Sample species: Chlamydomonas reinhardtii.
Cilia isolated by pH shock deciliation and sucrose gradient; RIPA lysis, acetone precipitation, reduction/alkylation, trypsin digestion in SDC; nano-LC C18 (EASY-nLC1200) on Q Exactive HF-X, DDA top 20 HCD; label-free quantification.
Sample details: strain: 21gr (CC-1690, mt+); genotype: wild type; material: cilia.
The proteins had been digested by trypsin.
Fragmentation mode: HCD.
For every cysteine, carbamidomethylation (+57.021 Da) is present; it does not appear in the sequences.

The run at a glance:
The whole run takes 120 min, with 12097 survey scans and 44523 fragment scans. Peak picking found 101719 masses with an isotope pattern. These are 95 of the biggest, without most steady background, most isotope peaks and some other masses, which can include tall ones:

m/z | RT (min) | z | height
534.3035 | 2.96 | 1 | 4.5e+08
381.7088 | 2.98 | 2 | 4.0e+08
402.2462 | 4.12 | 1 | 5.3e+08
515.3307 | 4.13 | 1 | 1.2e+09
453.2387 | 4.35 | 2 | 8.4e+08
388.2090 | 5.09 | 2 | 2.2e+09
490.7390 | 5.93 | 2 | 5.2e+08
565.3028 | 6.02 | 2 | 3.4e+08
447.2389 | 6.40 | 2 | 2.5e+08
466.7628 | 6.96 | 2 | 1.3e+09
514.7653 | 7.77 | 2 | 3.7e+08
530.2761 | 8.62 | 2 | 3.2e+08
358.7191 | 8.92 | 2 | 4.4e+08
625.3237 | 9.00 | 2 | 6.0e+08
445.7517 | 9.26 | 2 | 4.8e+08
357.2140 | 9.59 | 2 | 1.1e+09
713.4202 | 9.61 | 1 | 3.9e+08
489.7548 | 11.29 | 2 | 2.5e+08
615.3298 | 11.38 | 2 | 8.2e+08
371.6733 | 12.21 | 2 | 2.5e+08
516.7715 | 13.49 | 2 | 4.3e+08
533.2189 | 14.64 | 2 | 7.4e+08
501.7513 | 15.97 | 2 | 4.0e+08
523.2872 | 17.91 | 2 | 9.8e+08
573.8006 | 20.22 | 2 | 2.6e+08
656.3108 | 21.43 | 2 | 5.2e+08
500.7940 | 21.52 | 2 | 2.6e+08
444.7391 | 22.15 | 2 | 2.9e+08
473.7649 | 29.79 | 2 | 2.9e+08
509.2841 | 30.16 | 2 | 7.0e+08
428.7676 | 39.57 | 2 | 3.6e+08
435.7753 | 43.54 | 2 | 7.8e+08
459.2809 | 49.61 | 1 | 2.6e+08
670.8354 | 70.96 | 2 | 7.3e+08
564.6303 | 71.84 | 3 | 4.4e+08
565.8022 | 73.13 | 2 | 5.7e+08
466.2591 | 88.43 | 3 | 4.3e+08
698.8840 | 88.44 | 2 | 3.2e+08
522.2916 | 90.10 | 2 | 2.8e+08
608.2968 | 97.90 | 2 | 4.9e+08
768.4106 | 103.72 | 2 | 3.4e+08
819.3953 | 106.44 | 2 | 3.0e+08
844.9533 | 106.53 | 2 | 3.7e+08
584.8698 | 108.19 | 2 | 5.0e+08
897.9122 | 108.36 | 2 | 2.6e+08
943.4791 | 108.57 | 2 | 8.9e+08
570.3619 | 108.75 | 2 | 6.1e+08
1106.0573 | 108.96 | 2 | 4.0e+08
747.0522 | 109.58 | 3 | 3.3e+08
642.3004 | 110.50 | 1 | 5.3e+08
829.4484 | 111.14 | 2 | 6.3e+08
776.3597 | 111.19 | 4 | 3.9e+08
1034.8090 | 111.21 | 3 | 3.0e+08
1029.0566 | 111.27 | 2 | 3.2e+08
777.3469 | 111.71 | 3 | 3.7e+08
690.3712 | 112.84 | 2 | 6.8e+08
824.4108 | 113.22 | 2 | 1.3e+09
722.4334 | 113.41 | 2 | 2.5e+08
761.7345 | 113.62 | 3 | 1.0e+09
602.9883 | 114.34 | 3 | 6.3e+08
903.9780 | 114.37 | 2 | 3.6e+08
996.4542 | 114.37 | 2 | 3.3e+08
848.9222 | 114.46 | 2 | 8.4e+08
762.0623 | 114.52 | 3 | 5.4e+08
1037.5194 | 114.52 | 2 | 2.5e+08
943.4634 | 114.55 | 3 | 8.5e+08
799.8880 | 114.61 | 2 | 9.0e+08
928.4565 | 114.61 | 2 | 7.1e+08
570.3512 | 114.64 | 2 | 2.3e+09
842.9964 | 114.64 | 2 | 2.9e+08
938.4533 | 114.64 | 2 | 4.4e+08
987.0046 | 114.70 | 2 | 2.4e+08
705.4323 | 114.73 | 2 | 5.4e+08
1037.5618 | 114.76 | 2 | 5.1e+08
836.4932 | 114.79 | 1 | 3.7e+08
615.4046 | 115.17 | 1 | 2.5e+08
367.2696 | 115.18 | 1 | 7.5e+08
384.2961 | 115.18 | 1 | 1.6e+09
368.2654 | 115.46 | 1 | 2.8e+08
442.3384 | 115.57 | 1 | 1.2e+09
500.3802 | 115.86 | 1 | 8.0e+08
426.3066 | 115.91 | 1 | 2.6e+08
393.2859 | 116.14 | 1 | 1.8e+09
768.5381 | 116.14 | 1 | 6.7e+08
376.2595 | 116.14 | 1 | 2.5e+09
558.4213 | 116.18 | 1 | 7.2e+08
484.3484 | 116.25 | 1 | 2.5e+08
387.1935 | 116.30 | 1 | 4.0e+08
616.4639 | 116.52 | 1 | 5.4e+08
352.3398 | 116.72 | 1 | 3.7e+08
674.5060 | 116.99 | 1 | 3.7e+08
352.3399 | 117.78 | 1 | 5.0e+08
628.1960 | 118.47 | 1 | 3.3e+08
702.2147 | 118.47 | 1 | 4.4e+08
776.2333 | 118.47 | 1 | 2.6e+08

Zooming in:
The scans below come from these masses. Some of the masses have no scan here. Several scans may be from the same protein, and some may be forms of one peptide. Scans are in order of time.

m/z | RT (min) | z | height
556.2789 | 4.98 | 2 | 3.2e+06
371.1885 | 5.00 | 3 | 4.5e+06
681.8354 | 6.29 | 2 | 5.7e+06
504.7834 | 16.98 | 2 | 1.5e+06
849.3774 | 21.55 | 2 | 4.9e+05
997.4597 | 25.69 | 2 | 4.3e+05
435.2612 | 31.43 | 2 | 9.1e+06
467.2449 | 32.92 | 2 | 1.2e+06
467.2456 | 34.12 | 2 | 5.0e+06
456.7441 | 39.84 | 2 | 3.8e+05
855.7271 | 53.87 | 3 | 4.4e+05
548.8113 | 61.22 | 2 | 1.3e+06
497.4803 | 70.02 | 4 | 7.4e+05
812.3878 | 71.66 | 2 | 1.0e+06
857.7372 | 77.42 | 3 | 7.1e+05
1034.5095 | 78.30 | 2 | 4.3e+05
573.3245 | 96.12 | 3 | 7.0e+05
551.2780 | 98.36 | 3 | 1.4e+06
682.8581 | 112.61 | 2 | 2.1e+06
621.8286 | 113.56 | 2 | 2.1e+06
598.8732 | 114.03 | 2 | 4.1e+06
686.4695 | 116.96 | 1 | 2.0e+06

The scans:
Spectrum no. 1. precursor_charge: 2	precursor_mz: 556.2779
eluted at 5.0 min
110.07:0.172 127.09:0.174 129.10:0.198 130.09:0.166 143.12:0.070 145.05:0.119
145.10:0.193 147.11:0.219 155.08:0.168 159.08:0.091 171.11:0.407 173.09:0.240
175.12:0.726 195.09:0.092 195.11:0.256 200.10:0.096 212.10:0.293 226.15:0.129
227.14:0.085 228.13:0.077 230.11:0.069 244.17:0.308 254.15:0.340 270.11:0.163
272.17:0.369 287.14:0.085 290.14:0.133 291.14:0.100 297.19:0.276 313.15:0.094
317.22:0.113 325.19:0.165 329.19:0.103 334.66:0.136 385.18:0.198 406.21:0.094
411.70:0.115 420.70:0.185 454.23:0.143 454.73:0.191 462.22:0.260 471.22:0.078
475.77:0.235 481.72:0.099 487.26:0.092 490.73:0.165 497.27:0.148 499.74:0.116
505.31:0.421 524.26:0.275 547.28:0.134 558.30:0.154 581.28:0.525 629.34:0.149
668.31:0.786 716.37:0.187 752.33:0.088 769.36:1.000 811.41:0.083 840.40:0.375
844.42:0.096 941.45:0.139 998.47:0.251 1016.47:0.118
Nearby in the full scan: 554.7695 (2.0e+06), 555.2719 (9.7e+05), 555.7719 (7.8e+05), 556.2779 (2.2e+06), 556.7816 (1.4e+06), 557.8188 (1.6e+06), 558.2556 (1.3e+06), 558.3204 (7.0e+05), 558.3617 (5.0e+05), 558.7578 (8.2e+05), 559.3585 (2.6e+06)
Possible identities: {"LGTATSGPHDR": 0.99}
Source protein: EF-hand domain-containing protein (CHLRE_01g055428v5, A0A2K3E8C8)
Explained peaks: 110.07 is immonium H, 127.09 is internal GP-CO, 143.12 is a2, 145.10 is internal TA-CO, 155.08 is internal GP, 159.08 is internal GT, 171.11 is b2, 173.09 is internal TA, 175.12 is y1, 212.10 is internal GTA-H2O, 230.11 is internal GTA, 244.17 is a3, 254.15 is b3-H2O, 290.14 is y2, 291.14 is y5++, 325.19 is b4-H2O, 334.66 is y6++, 385.18 is y7++, 411.70 is y8-H2O++, 420.70 is y8++, 462.22 is y9-H2O++, 471.22 is y9++, 490.73 is y10-H2O++, 499.74 is y10++, 524.26 is y4, 547.28 is precursor-H2O++, 581.28 is y5, 668.31 is y6, 752.33 is y7-NH3, 769.36 is y7, 840.40 is y8, 941.45 is y9, 998.47 is y10

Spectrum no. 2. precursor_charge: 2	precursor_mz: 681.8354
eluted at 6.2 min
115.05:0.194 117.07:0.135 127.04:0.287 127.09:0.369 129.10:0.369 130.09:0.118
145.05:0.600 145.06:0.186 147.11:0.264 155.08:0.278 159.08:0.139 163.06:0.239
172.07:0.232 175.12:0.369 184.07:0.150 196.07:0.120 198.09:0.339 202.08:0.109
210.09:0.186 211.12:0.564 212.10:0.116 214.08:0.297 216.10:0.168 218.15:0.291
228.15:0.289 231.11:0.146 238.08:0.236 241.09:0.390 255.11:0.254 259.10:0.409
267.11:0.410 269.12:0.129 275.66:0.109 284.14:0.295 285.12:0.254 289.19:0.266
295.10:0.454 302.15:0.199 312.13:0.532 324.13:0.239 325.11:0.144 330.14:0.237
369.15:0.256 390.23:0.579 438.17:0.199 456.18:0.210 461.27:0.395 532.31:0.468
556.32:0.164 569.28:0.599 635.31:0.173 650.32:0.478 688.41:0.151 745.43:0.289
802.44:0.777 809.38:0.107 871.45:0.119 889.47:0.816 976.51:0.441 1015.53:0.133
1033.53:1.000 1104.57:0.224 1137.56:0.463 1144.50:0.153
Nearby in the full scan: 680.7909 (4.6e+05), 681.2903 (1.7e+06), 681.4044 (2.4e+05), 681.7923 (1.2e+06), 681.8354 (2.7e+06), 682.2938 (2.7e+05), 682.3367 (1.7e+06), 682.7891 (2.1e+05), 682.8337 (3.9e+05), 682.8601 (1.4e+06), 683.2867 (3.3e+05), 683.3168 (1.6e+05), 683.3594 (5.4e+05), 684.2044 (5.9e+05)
Possible identities: {"GGGSAGSSGGGVAATAAK": 0.99}
Source protein: Cilia- and flagella-associated protein 54 (CFAP54, A8J666)
Explained peaks: 115.05 is b2, 117.07 is internal GS-CO, 129.10 is y1-H2O, 130.09 is y1-NH3, 145.06 is internal GS, 147.11 is y1, 159.08 is internal SA, 172.07 is b3, 184.07 is internal GGS-H2O, 198.09 is internal GSA-H2O, 202.08 is internal GGS, 216.10 is internal GSA, 218.15 is y2, 231.11 is a4, 241.09 is b4-H2O, 259.10 is b4, 289.19 is y3, 302.15 is a5, 312.13 is b5-H2O, 330.14 is b5, 369.15 is b6-H2O, 390.23 is y4, 456.18 is b7-H2O, 461.27 is y5, 532.31 is y6, 745.43 is y9, 802.44 is y10, 889.47 is y11, 976.51 is y12, 1015.53 is y13-H2O, 1033.53 is y13, 1104.57 is y14

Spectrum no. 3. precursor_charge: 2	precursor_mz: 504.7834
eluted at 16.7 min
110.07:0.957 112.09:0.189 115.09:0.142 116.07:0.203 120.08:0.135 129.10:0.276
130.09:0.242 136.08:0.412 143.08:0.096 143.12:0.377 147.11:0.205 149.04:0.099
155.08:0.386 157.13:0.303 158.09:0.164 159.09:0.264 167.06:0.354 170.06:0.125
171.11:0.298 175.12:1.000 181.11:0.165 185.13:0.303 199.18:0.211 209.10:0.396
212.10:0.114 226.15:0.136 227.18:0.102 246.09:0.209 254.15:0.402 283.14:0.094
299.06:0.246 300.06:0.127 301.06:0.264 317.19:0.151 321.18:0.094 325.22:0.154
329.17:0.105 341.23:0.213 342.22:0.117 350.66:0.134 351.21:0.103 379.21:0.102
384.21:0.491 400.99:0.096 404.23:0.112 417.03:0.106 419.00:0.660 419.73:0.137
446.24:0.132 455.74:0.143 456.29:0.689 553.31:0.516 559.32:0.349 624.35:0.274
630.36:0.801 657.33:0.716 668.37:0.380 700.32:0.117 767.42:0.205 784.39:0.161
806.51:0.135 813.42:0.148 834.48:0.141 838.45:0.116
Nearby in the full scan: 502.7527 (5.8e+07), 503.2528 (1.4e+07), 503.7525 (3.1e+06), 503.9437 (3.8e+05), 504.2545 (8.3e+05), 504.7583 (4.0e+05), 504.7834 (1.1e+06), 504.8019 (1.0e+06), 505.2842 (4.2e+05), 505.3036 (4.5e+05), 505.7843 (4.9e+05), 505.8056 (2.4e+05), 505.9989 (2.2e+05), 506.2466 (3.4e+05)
Possible identities: {"GLAHALEAAR": 0.99}
Source protein: Cilia- and flagella-associated protein 54 (CFAP54, A8J666)
Explained peaks: 110.07 is immonium H, 112.09 is immonium R-NH3, 143.12 is a2, 158.09 is y1-NH3, 171.11 is b2, 175.12 is y1, 317.19 is y3, 351.21 is a4, 379.21 is b4, 384.21 is y7++, 419.73 is y8++, 446.24 is y4, 559.32 is y5, 630.36 is y6, 767.42 is y7, 838.45 is y8

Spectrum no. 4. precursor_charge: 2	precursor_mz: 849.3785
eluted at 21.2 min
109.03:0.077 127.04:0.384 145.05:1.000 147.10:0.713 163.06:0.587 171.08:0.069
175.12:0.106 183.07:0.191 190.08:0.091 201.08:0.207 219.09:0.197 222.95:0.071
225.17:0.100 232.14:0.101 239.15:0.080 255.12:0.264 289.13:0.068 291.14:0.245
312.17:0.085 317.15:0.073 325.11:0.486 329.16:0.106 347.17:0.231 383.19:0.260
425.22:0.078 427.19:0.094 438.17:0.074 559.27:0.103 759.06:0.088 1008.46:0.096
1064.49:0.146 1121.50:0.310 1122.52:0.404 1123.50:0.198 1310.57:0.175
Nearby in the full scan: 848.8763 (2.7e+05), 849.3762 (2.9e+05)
Possible identities: {"TSAGAGMGGGGGGGGGGTAFGR as its M+1 isotope": 0.60}
Source protein: EF-hand domain-containing protein (CHLRE_01g055428v5, A0A2K3E8C8), if the peptide is right
Explained peaks: 171.08 is b2-H2O, 175.12 is y1, 232.14 is y2, 317.15 is b4, 427.19 is b6-H2O, 1064.49 is y14, 1121.50 is y15

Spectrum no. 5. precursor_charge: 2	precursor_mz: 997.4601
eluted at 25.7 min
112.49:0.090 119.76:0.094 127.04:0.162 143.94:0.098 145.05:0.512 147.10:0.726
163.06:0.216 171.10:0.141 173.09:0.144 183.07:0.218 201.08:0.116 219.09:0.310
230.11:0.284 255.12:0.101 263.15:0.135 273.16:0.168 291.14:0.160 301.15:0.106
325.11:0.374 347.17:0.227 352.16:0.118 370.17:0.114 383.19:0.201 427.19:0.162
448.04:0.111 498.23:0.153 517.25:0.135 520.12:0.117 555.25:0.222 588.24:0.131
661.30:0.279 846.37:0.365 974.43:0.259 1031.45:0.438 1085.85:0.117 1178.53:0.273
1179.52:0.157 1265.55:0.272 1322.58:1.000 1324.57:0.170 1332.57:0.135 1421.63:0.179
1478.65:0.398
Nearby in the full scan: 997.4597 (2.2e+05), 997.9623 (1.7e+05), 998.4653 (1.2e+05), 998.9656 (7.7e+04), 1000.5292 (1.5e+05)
Possible identities: {"TAGASGAGVGSFGGAGQGSGGGGGGR": 0.99}
Source protein: EF-hand domain-containing protein (CHLRE_01g055428v5, A0A2K3E8C8)
Explained peaks: 173.09 is b2, 230.11 is b3, 273.16 is a4, 301.15 is b4, 370.17 is b5-H2O, 427.19 is b6-H2O, 498.23 is b7-H2O, 517.25 is y7, 555.25 is b8-H2O, 661.30 is y9, 846.37 is y11, 974.43 is y13, 1031.45 is y14, 1178.53 is y15, 1265.55 is y16, 1322.58 is y17, 1421.63 is y18, 1478.65 is y19

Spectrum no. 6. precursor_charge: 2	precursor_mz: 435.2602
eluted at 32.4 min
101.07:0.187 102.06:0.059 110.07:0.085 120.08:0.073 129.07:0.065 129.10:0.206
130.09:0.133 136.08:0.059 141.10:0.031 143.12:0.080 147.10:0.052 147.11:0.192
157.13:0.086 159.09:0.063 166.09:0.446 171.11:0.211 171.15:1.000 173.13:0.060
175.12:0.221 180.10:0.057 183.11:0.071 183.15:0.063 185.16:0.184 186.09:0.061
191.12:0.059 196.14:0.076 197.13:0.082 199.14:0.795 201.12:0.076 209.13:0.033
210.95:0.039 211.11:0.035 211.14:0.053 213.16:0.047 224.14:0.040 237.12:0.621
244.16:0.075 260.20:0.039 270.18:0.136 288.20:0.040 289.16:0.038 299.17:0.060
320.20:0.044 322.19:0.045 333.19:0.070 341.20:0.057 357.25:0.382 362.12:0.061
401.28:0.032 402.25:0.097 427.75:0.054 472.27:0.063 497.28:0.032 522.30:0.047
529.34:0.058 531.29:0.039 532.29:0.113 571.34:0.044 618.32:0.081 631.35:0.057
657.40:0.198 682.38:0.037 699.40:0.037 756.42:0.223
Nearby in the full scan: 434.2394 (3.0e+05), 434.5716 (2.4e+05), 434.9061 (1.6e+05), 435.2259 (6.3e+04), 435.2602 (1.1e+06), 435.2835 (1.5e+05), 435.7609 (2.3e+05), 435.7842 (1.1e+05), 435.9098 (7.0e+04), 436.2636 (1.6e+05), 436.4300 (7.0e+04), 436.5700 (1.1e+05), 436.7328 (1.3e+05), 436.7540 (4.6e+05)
Possible identities: {"LGQVDPLK": 0.99}
Source protein: EF-hand domain-containing protein (CHLRE_01g055428v5, A0A2K3E8C8)
Explained peaks: 101.07 is immonium Q, 129.10 is y1-H2O, 130.09 is y1-NH3, 143.12 is a2, 147.11 is y1, 171.11 is b2, 260.20 is y2, 299.17 is b3, 341.20 is y6-H2O++, 357.25 is y3, 472.27 is y4, 571.34 is y5, 682.38 is y6-NH3, 699.40 is y6, 756.42 is y7

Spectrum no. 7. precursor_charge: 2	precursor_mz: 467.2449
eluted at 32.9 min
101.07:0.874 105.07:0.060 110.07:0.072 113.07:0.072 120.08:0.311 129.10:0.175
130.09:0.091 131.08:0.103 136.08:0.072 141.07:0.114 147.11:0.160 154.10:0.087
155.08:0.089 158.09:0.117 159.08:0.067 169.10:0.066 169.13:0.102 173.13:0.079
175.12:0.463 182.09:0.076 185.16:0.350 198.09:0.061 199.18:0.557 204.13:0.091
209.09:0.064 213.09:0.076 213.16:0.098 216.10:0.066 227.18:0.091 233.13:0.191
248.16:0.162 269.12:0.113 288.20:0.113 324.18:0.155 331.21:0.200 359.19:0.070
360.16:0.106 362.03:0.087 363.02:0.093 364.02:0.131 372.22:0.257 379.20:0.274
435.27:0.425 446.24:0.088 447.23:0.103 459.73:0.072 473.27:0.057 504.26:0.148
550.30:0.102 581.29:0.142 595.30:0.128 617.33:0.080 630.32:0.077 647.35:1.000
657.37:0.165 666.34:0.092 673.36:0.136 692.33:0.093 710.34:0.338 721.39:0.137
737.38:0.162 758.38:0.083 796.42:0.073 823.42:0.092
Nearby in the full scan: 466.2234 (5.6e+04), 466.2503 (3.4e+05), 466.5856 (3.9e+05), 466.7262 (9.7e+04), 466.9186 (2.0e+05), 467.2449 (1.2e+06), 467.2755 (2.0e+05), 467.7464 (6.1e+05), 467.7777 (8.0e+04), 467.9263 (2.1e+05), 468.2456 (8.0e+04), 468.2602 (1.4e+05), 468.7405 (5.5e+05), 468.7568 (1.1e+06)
Possible identities: {"ASQPDFLR": 0.99}
Source protein: Cilia- and flagella-associated protein 54 (CFAP54, A8J666)
Explained peaks: 101.07 is immonium Q, 120.08 is immonium F, 131.08 is a2, 141.07 is b2-H2O, 158.09 is y1-NH3, 159.08 is b2, 175.12 is y1, 269.12 is b3-H2O, 288.20 is y2, 324.18 is y5++, 360.16 is internal PDF, 379.20 is y6-H2O++, 435.27 is y3, 550.30 is y4, 630.32 is y5-NH3, 647.35 is y5, 758.38 is y6-NH3

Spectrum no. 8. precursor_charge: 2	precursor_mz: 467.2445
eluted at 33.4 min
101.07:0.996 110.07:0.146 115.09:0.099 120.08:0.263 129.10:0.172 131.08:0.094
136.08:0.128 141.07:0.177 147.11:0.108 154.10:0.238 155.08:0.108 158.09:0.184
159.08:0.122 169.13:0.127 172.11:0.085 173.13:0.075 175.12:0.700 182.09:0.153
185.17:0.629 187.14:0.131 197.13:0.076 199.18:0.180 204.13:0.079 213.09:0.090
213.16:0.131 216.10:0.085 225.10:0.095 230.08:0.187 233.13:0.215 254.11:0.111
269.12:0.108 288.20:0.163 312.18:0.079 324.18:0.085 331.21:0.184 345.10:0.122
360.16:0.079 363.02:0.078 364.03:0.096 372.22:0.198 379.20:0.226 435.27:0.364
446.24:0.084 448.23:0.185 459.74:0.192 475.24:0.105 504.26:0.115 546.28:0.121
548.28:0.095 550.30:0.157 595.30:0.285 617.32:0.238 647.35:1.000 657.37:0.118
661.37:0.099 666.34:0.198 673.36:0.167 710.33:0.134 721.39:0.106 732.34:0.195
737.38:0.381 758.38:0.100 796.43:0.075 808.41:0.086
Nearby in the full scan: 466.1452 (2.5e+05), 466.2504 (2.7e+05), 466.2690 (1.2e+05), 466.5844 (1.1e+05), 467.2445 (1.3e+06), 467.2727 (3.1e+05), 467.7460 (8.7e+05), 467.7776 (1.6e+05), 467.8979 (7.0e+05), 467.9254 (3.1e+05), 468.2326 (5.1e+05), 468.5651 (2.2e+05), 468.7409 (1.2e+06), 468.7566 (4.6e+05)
Same precursor as scan 7. Shared peaks include scan 7's b2, y1, y2, y3, y4, y5 and y5++.
Possible identities: {"ASQPDFLR": 0.99}
Source protein: Cilia- and flagella-associated protein 54 (CFAP54, A8J666)
Explained peaks: 101.07 is immonium Q, 120.08 is immonium F, 131.08 is a2, 141.07 is b2-H2O, 158.09 is y1-NH3, 159.08 is b2, 175.12 is y1, 269.12 is b3-H2O, 288.20 is y2, 324.18 is y5++, 360.16 is internal PDF, 379.20 is y6-H2O++, 435.27 is y3, 550.30 is y4, 647.35 is y5, 758.38 is y6-NH3
Probable second peptide in the scan: IVNDDLDAAYHR, 3+, precursor 467.90. Ions: 213.16 is b2, 312.18 is y2, 475.24 is y3, 546.28 is y4, 617.32 is y5, 732.34 is y6

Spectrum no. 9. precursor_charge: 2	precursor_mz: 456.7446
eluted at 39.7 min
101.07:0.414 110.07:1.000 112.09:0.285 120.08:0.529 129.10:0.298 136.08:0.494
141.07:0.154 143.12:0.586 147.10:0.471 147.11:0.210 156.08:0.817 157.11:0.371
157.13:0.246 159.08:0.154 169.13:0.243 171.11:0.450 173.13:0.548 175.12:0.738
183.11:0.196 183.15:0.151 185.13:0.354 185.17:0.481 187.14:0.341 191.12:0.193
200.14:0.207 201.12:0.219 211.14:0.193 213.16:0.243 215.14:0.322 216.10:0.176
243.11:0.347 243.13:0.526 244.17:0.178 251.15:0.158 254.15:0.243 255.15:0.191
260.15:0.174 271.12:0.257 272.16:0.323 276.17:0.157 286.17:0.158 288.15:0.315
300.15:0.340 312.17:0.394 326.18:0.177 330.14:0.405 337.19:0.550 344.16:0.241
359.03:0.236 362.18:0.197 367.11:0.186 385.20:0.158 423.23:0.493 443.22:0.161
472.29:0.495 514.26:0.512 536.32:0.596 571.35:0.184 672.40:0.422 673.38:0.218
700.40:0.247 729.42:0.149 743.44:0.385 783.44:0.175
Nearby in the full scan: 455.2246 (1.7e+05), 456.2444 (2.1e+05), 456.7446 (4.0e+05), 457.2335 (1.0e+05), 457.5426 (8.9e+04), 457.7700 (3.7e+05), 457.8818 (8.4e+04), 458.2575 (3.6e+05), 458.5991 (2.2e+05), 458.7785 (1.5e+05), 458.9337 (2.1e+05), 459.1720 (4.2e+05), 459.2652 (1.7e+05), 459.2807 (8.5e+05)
Possible identities: {"ADLVALSSH": 0.99}
Source protein: Cilia- and flagella-associated protein 54 (CFAP54, A8J666)
Explained peaks: 110.07 is immonium H, 156.08 is y1, 159.08 is a2, 243.11 is y2, 300.15 is b3, 330.14 is y3, 443.22 is y4, 514.26 is y5

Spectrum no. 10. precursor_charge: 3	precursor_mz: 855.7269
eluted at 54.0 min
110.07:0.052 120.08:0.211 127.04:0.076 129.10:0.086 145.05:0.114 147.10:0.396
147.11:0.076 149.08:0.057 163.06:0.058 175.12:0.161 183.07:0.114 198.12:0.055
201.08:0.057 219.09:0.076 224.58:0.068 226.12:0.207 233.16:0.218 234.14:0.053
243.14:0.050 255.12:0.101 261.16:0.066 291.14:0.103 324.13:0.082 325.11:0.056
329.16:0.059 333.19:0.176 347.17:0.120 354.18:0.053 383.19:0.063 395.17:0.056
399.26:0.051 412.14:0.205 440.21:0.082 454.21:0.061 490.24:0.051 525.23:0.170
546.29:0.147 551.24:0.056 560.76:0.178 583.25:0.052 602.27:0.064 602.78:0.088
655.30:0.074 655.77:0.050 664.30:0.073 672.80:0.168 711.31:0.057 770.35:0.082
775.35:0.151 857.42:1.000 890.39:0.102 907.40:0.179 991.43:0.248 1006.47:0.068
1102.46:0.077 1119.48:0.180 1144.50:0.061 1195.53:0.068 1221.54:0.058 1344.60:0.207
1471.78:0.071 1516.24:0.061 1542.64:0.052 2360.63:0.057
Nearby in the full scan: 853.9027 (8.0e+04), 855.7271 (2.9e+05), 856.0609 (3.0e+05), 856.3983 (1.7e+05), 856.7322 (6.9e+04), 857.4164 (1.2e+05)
Possible identities: {"FLGEHADHVNTPQQTDNDELER": 0.99}
Source protein: Cilia- and flagella-associated protein 54 (CFAP54, A8J666)
Explained peaks: 110.07 is immonium H, 120.08 is immonium F, 175.12 is y1, 198.12 is internal PQ-CO, 226.12 is internal PQ, 233.16 is a2, 243.14 is b2-H2O, 261.16 is b2, 324.13 is internal GEH, 354.18 is internal PQQ, 395.17 is internal GEHA, 454.21 is b8++, 546.29 is y4, 551.24 is y9-H2O++, 560.76 is b10++, 602.27 is b11-H2O++, 602.78 is b11-NH3++, 664.30 is y11-NH3++, 672.80 is y11++, 770.35 is b7, 775.35 is y6, 890.39 is y7, 907.40 is b8, 991.43 is y8, 1006.47 is b9, 1102.46 is y9-NH3, 1119.48 is y9, 1144.50 is y20-NH3++, 1221.54 is b11, 1344.60 is y11, 1542.64 is y13-NH3

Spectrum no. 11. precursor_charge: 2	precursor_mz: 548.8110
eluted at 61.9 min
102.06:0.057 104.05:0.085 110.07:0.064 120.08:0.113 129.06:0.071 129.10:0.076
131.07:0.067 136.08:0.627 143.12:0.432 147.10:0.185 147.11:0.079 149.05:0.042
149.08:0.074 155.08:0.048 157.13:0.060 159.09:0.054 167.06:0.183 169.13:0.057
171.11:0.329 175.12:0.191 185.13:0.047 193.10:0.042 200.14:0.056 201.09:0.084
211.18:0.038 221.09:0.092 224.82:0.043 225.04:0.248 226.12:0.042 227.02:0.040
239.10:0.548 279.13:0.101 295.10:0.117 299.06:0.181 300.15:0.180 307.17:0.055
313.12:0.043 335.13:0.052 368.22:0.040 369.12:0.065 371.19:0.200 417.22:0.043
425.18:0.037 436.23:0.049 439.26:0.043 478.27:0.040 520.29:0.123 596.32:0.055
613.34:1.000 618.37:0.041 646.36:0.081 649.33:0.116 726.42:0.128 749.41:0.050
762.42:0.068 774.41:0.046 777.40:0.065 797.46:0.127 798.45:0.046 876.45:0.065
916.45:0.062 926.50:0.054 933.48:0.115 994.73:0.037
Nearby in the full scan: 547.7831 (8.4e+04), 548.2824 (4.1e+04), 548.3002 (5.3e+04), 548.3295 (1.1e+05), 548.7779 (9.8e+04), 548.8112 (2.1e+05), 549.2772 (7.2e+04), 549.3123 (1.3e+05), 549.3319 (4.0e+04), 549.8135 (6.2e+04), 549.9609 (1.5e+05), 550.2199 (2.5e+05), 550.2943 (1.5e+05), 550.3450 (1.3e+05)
Possible identities: {"GLEALPVGGGAR": 0.99}
Source protein: Cilia- and flagella-associated protein 54 (CFAP54, A8J666)
Explained peaks: 102.06 is immonium E, 143.12 is a2, 171.11 is b2, 175.12 is y1, 300.15 is b3, 307.17 is y7++, 371.19 is b4, 417.22 is y5, 596.32 is y7-NH3, 613.34 is y7, 726.42 is y8, 797.46 is y9, 926.50 is y10
Probable second peptide in the scan: YGNLEMITR, 2+, precursor 548.78. Ions: 335.13 is b3, 520.29 is y4, 649.33 is y5, 762.42 is y6, 933.48 is y8

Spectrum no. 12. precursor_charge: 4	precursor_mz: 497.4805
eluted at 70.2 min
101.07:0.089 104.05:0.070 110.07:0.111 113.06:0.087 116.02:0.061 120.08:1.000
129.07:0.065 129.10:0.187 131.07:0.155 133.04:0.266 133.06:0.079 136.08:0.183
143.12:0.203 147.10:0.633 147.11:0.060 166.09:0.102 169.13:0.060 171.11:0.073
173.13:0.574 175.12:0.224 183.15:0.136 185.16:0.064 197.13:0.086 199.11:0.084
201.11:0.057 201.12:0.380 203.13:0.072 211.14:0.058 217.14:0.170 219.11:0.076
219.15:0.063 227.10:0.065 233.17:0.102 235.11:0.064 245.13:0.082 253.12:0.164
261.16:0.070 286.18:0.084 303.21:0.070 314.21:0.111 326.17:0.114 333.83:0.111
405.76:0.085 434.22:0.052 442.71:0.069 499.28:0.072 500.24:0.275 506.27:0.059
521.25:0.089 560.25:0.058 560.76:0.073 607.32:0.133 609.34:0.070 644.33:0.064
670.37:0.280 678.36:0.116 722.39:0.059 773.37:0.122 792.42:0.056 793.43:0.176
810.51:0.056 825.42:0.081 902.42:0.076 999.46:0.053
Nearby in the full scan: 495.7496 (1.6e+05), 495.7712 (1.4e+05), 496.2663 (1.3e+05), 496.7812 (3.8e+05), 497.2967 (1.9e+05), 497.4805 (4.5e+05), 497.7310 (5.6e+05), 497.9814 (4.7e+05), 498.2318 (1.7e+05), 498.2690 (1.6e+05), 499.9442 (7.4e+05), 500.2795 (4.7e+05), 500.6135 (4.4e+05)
Possible identities: unknown

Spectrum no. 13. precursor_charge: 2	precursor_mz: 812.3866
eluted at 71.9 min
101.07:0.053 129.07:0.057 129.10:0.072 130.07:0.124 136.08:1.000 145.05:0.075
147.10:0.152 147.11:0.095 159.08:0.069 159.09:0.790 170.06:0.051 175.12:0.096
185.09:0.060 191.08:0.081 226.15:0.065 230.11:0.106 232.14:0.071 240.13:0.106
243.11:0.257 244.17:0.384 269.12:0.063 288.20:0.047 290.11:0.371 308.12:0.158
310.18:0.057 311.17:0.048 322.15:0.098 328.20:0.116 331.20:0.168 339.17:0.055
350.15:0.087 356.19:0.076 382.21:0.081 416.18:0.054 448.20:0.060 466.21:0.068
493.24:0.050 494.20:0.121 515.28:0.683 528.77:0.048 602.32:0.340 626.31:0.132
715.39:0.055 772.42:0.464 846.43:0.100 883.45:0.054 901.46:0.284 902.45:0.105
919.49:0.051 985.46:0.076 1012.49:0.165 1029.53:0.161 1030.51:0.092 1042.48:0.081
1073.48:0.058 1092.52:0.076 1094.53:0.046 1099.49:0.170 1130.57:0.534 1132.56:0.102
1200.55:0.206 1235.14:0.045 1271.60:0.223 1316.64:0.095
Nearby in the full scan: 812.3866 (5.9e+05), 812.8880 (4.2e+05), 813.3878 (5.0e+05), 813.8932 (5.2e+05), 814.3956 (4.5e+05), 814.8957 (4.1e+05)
Possible identities: {"GSYWTQEGLSPSSPK": 0.99}
Source protein: Hydroxyproline-rich cell wall protein (CHLRE_16g693601v5, A0A2K3CSD6)
Explained peaks: 101.07 is immonium Q, 129.10 is y1-H2O, 136.08 is immonium Y, 147.11 is y1, 159.09 is immonium W, 185.09 is internal SP, 226.15 is y2-H2O, 230.11 is internal TQ, 244.17 is y2, 290.11 is b3-H2O, 308.12 is b3, 322.15 is internal YW-CO, 331.20 is y3, 350.15 is internal YW, 466.21 is a4, 494.20 is b4, 515.28 is y5, 602.32 is y6, 715.39 is y7, 772.42 is y8, 883.45 is y9-H2O, 901.46 is y9, 1012.49 is y10-NH3, 1029.53 is y10, 1130.57 is y11, 1316.64 is y12

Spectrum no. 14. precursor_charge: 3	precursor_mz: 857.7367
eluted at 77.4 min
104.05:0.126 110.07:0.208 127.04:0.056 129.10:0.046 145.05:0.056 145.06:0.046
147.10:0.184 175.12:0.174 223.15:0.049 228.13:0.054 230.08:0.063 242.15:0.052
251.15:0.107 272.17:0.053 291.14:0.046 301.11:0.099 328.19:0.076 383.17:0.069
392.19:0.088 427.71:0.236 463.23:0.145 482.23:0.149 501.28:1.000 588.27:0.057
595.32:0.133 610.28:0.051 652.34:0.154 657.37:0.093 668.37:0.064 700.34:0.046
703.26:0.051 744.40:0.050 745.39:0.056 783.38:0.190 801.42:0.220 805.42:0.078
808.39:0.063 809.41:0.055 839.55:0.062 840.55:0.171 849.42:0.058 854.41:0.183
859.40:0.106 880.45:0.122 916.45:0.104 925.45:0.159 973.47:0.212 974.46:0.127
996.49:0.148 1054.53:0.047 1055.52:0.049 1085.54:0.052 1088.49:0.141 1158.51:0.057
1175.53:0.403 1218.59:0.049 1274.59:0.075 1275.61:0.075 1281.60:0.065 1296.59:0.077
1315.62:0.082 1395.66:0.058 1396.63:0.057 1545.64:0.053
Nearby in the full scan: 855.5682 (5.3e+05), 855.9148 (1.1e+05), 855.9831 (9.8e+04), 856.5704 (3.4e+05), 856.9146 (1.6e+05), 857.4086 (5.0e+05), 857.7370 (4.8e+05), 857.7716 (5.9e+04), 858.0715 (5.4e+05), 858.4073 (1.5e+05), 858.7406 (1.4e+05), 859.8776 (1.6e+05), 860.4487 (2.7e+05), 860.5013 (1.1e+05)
Possible identities: unassigned

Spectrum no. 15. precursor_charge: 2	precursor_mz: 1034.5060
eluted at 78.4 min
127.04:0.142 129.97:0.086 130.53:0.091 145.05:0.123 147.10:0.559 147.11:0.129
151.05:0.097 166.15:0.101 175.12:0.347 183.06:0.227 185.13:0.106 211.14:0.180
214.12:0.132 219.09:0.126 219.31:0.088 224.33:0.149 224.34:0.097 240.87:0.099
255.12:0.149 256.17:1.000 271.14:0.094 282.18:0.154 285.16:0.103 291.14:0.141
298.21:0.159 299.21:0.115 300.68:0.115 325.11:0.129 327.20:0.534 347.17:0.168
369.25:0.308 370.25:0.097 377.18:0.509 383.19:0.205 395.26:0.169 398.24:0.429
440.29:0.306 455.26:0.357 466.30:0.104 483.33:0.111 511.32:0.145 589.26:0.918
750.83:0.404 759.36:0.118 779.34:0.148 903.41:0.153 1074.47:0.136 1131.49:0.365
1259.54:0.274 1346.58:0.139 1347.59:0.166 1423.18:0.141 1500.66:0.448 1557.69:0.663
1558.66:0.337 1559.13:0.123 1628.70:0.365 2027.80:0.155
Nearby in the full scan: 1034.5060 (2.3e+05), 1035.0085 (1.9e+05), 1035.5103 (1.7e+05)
Possible identities: {"AAILAAGPGSGAGGGGGSGLPDSDR": 0.99}
Source protein: Cilia- and flagella-associated protein 54 (CFAP54, A8J666)
Explained peaks: 175.12 is y1, 185.13 is internal AI, 211.14 is internal LP, 256.17 is b3, 369.25 is b4, 377.18 is y3, 383.19 is internal GLPD, 440.29 is b5, 483.33 is a6, 511.32 is b6, 589.26 is y5, 750.83 is y18++, 759.36 is y7, 779.34 is y19++, 903.41 is y9, 1074.47 is y12, 1131.49 is y13, 1259.54 is y15, 1346.58 is y16, 1347.59 is y16 isotope, 1500.66 is y18, 1557.69 is y19, 1628.70 is y20

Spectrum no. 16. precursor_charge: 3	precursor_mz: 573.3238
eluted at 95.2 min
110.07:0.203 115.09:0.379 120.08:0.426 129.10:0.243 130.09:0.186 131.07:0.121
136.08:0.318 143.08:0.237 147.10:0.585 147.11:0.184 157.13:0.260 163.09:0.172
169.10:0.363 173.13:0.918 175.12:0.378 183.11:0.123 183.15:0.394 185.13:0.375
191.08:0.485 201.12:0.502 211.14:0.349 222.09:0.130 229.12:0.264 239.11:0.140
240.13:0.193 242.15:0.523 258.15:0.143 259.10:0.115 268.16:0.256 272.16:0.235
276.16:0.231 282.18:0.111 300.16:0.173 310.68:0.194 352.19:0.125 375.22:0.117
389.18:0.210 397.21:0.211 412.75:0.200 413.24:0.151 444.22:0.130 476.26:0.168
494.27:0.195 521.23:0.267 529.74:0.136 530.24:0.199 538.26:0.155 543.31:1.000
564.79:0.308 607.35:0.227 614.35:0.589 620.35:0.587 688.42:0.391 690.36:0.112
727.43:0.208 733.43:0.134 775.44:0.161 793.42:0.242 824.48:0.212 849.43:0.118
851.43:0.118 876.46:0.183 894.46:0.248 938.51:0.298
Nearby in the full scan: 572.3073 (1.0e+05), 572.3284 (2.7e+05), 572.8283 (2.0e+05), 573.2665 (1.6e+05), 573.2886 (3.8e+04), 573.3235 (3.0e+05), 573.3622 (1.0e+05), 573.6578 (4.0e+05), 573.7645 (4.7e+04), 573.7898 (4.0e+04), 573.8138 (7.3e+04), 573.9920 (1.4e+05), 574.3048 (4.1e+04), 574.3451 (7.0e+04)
Possible identities: {"AALTHIADTPLAPAVEK": 0.99}
Source protein: Cilia- and flagella-associated protein 54 (CFAP54, A8J666)
Explained peaks: 110.07 is immonium H, 115.09 is a2, 129.10 is y1-H2O, 130.09 is y1-NH3, 143.08 is b2, 147.11 is y1, 240.13 is internal APA, 258.15 is y2-H2O, 268.16 is internal PAV, 272.16 is y5++, 276.16 is y2, 282.18 is internal PLA, 300.16 is internal IAD, 375.22 is y3, 397.21 is b8++, 412.75 is y8++, 476.26 is b5-H2O, 494.27 is b5, 543.31 is y5, 607.35 is b6, 614.35 is y6, 727.43 is y7, 793.42 is b8, 824.48 is y8, 876.46 is b9-H2O, 894.46 is b9

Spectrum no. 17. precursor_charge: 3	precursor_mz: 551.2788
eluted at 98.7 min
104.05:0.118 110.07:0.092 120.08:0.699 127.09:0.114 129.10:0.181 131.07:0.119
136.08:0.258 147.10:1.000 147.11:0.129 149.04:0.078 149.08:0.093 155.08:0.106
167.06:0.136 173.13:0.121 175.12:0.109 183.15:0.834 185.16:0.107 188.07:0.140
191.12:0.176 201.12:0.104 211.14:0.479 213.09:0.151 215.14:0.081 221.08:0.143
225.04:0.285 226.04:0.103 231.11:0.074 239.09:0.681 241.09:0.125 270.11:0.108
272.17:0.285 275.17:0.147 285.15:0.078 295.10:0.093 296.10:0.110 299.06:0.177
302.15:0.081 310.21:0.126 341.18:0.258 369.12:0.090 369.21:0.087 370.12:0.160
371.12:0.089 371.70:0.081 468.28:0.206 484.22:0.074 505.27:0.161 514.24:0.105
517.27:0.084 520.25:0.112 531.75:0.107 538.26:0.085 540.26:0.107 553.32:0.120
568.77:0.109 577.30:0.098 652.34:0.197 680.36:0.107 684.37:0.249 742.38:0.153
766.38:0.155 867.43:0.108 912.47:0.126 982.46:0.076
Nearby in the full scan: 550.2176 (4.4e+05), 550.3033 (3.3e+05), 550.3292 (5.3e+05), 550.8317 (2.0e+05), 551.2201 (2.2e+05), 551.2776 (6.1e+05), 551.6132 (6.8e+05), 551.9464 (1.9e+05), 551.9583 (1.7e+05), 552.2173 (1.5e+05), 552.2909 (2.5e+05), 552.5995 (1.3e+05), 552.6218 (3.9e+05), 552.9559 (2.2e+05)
Possible identities: no peptide assigned

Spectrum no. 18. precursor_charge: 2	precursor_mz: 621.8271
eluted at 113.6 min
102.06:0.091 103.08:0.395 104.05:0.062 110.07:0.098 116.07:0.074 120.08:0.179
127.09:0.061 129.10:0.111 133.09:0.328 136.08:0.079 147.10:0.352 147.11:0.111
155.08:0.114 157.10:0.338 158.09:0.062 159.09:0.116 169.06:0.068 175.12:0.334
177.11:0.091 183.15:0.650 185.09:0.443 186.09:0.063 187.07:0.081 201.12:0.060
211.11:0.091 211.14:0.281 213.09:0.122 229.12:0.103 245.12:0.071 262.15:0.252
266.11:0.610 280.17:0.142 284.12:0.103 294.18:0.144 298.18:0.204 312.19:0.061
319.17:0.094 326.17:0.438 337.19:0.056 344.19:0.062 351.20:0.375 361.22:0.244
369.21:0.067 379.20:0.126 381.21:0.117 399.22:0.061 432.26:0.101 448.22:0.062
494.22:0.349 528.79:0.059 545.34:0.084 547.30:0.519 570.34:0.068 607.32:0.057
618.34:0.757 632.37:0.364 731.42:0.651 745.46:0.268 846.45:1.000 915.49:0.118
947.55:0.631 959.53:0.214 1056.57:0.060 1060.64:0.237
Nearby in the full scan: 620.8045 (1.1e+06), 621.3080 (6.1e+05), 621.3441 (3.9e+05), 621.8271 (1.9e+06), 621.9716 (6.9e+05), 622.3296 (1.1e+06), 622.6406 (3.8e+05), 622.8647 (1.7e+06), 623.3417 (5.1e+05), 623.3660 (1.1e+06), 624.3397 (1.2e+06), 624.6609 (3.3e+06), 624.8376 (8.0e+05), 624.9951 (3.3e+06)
Possible identities: {"EGPLDLAWVSR": 0.99}
Source protein: Cilia- and flagella-associated protein 54 (CFAP54, A8J666)
Explained peaks: 102.06 is a1, 127.09 is internal GP-CO, 155.08 is internal GP, 158.09 is y1-NH3, 159.09 is immonium W, 169.06 is b2-H2O, 175.12 is y1, 183.15 is internal PL-CO, 187.07 is b2, 201.12 is internal LD-CO, 211.14 is internal PL, 229.12 is internal LD, 245.12 is y2-NH3, 262.15 is y2, 266.11 is b3-H2O, 284.12 is b3, 326.17 is internal PLD, 344.19 is y3-NH3, 361.22 is y3, 379.20 is b4-H2O, 494.22 is b5-H2O, 528.79 is y9++, 547.30 is y4, 618.34 is y5, 731.42 is y6, 846.45 is y7, 959.53 is y8

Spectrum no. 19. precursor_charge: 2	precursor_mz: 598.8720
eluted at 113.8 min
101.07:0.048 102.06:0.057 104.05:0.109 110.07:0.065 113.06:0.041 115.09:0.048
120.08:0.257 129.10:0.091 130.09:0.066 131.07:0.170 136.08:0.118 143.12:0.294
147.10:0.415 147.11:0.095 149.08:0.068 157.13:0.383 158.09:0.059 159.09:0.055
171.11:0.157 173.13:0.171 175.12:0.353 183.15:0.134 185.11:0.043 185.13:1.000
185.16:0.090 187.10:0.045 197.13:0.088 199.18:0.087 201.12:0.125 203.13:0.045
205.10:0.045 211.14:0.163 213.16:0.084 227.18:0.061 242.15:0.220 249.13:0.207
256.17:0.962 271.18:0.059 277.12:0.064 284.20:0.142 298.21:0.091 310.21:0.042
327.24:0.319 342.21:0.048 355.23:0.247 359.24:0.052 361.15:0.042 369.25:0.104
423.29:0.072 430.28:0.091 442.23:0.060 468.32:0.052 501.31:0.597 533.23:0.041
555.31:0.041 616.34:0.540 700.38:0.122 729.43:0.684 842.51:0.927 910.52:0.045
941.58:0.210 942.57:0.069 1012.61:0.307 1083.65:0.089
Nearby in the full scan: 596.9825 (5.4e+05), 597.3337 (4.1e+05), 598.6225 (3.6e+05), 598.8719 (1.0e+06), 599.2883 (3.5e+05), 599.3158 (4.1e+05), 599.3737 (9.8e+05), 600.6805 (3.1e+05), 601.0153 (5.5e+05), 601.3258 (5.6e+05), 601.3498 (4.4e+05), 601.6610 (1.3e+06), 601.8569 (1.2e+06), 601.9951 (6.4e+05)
Possible identities: {"LAAVLLDAAALR": 0.99}
Source protein: Cilia- and flagella-associated protein 54 (CFAP54, A8J666)
Explained peaks: 143.12 is internal AV-CO, 157.13 is a2, 158.09 is y1-NH3, 171.11 is internal AV, 175.12 is y1, 185.13 is b2, 185.16 is internal VL-CO, 199.18 is internal LL-CO, 213.16 is internal VL, 227.18 is internal LL, 242.15 is internal AAV, 256.17 is b3, 271.18 is y2-NH3, 284.20 is internal AVL, 327.24 is a4, 355.23 is b4, 359.24 is y3, 430.28 is y4, 468.32 is b5, 501.31 is y5, 616.34 is y6, 729.43 is y7, 842.51 is y8, 941.58 is y9, 1012.61 is y10, 1083.65 is y11

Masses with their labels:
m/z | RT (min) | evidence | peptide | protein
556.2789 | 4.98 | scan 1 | LGTATSGPHDR | EF-hand domain-containing protein (A0A2K3E8C8)
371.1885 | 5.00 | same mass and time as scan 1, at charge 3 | LGTATSGPHDR | EF-hand domain-containing protein (A0A2K3E8C8)
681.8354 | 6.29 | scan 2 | GGGSAGSSGGGVAATAAK | CFAP54
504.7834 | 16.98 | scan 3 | GLAHALEAAR | CFAP54
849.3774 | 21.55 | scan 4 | TSAGAGMGGGGGGGGGGTAFGR as its M+1 isotope (uncertain) | EF-hand domain-containing protein (A0A2K3E8C8), if the peptide is right
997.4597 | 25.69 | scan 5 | TAGASGAGVGSFGGAGQGSGGGGGGR | EF-hand domain-containing protein (A0A2K3E8C8)
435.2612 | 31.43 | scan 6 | LGQVDPLK | EF-hand domain-containing protein (A0A2K3E8C8)
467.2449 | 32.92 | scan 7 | ASQPDFLR | CFAP54
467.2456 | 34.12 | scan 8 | ASQPDFLR | CFAP54
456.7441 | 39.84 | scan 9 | ADLVALSSH | CFAP54
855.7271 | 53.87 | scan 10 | FLGEHADHVNTPQQTDNDELER | CFAP54
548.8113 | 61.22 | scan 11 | GLEALPVGGGAR | CFAP54
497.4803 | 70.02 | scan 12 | not assigned | -
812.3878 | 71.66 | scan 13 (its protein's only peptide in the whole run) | GSYWTQEGLSPSSPK | Hydroxyproline-rich cell wall protein (A0A2K3CSD6) (rests on one peptide)
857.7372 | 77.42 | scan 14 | not assigned | -
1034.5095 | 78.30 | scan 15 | AAILAAGPGSGAGGGGGSGLPDSDR | CFAP54
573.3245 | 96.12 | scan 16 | AALTHIADTPLAPAVEK | CFAP54
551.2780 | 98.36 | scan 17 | not assigned | -
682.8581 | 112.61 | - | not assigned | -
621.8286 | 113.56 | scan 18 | EGPLDLAWVSR | CFAP54
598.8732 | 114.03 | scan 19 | LAAVLLDAAALR | CFAP54
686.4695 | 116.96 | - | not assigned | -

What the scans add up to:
- Scans 1, 5 and 6: 3 peptides of EF-hand domain-containing protein (CHLRE_01g055428v5, A0A2K3E8C8). These scans cover residues 165-172, 302-327 and 391-401 of its 405 residues. Scan 4 may belong here too.
- Scans 2, 3, 7, 8, 9, 10, 11, 15, 16, 18 and 19: 10 peptides of Cilia- and flagella-associated protein 54 (CFAP54, A8J666). These scans cover residues 1681-1691, 1796-1820, 1840-1847, 2124-2140, 2329-2360, 2460-2471, 2647-2664, 2724-2732 and 2826-2837 of its 3081 residues.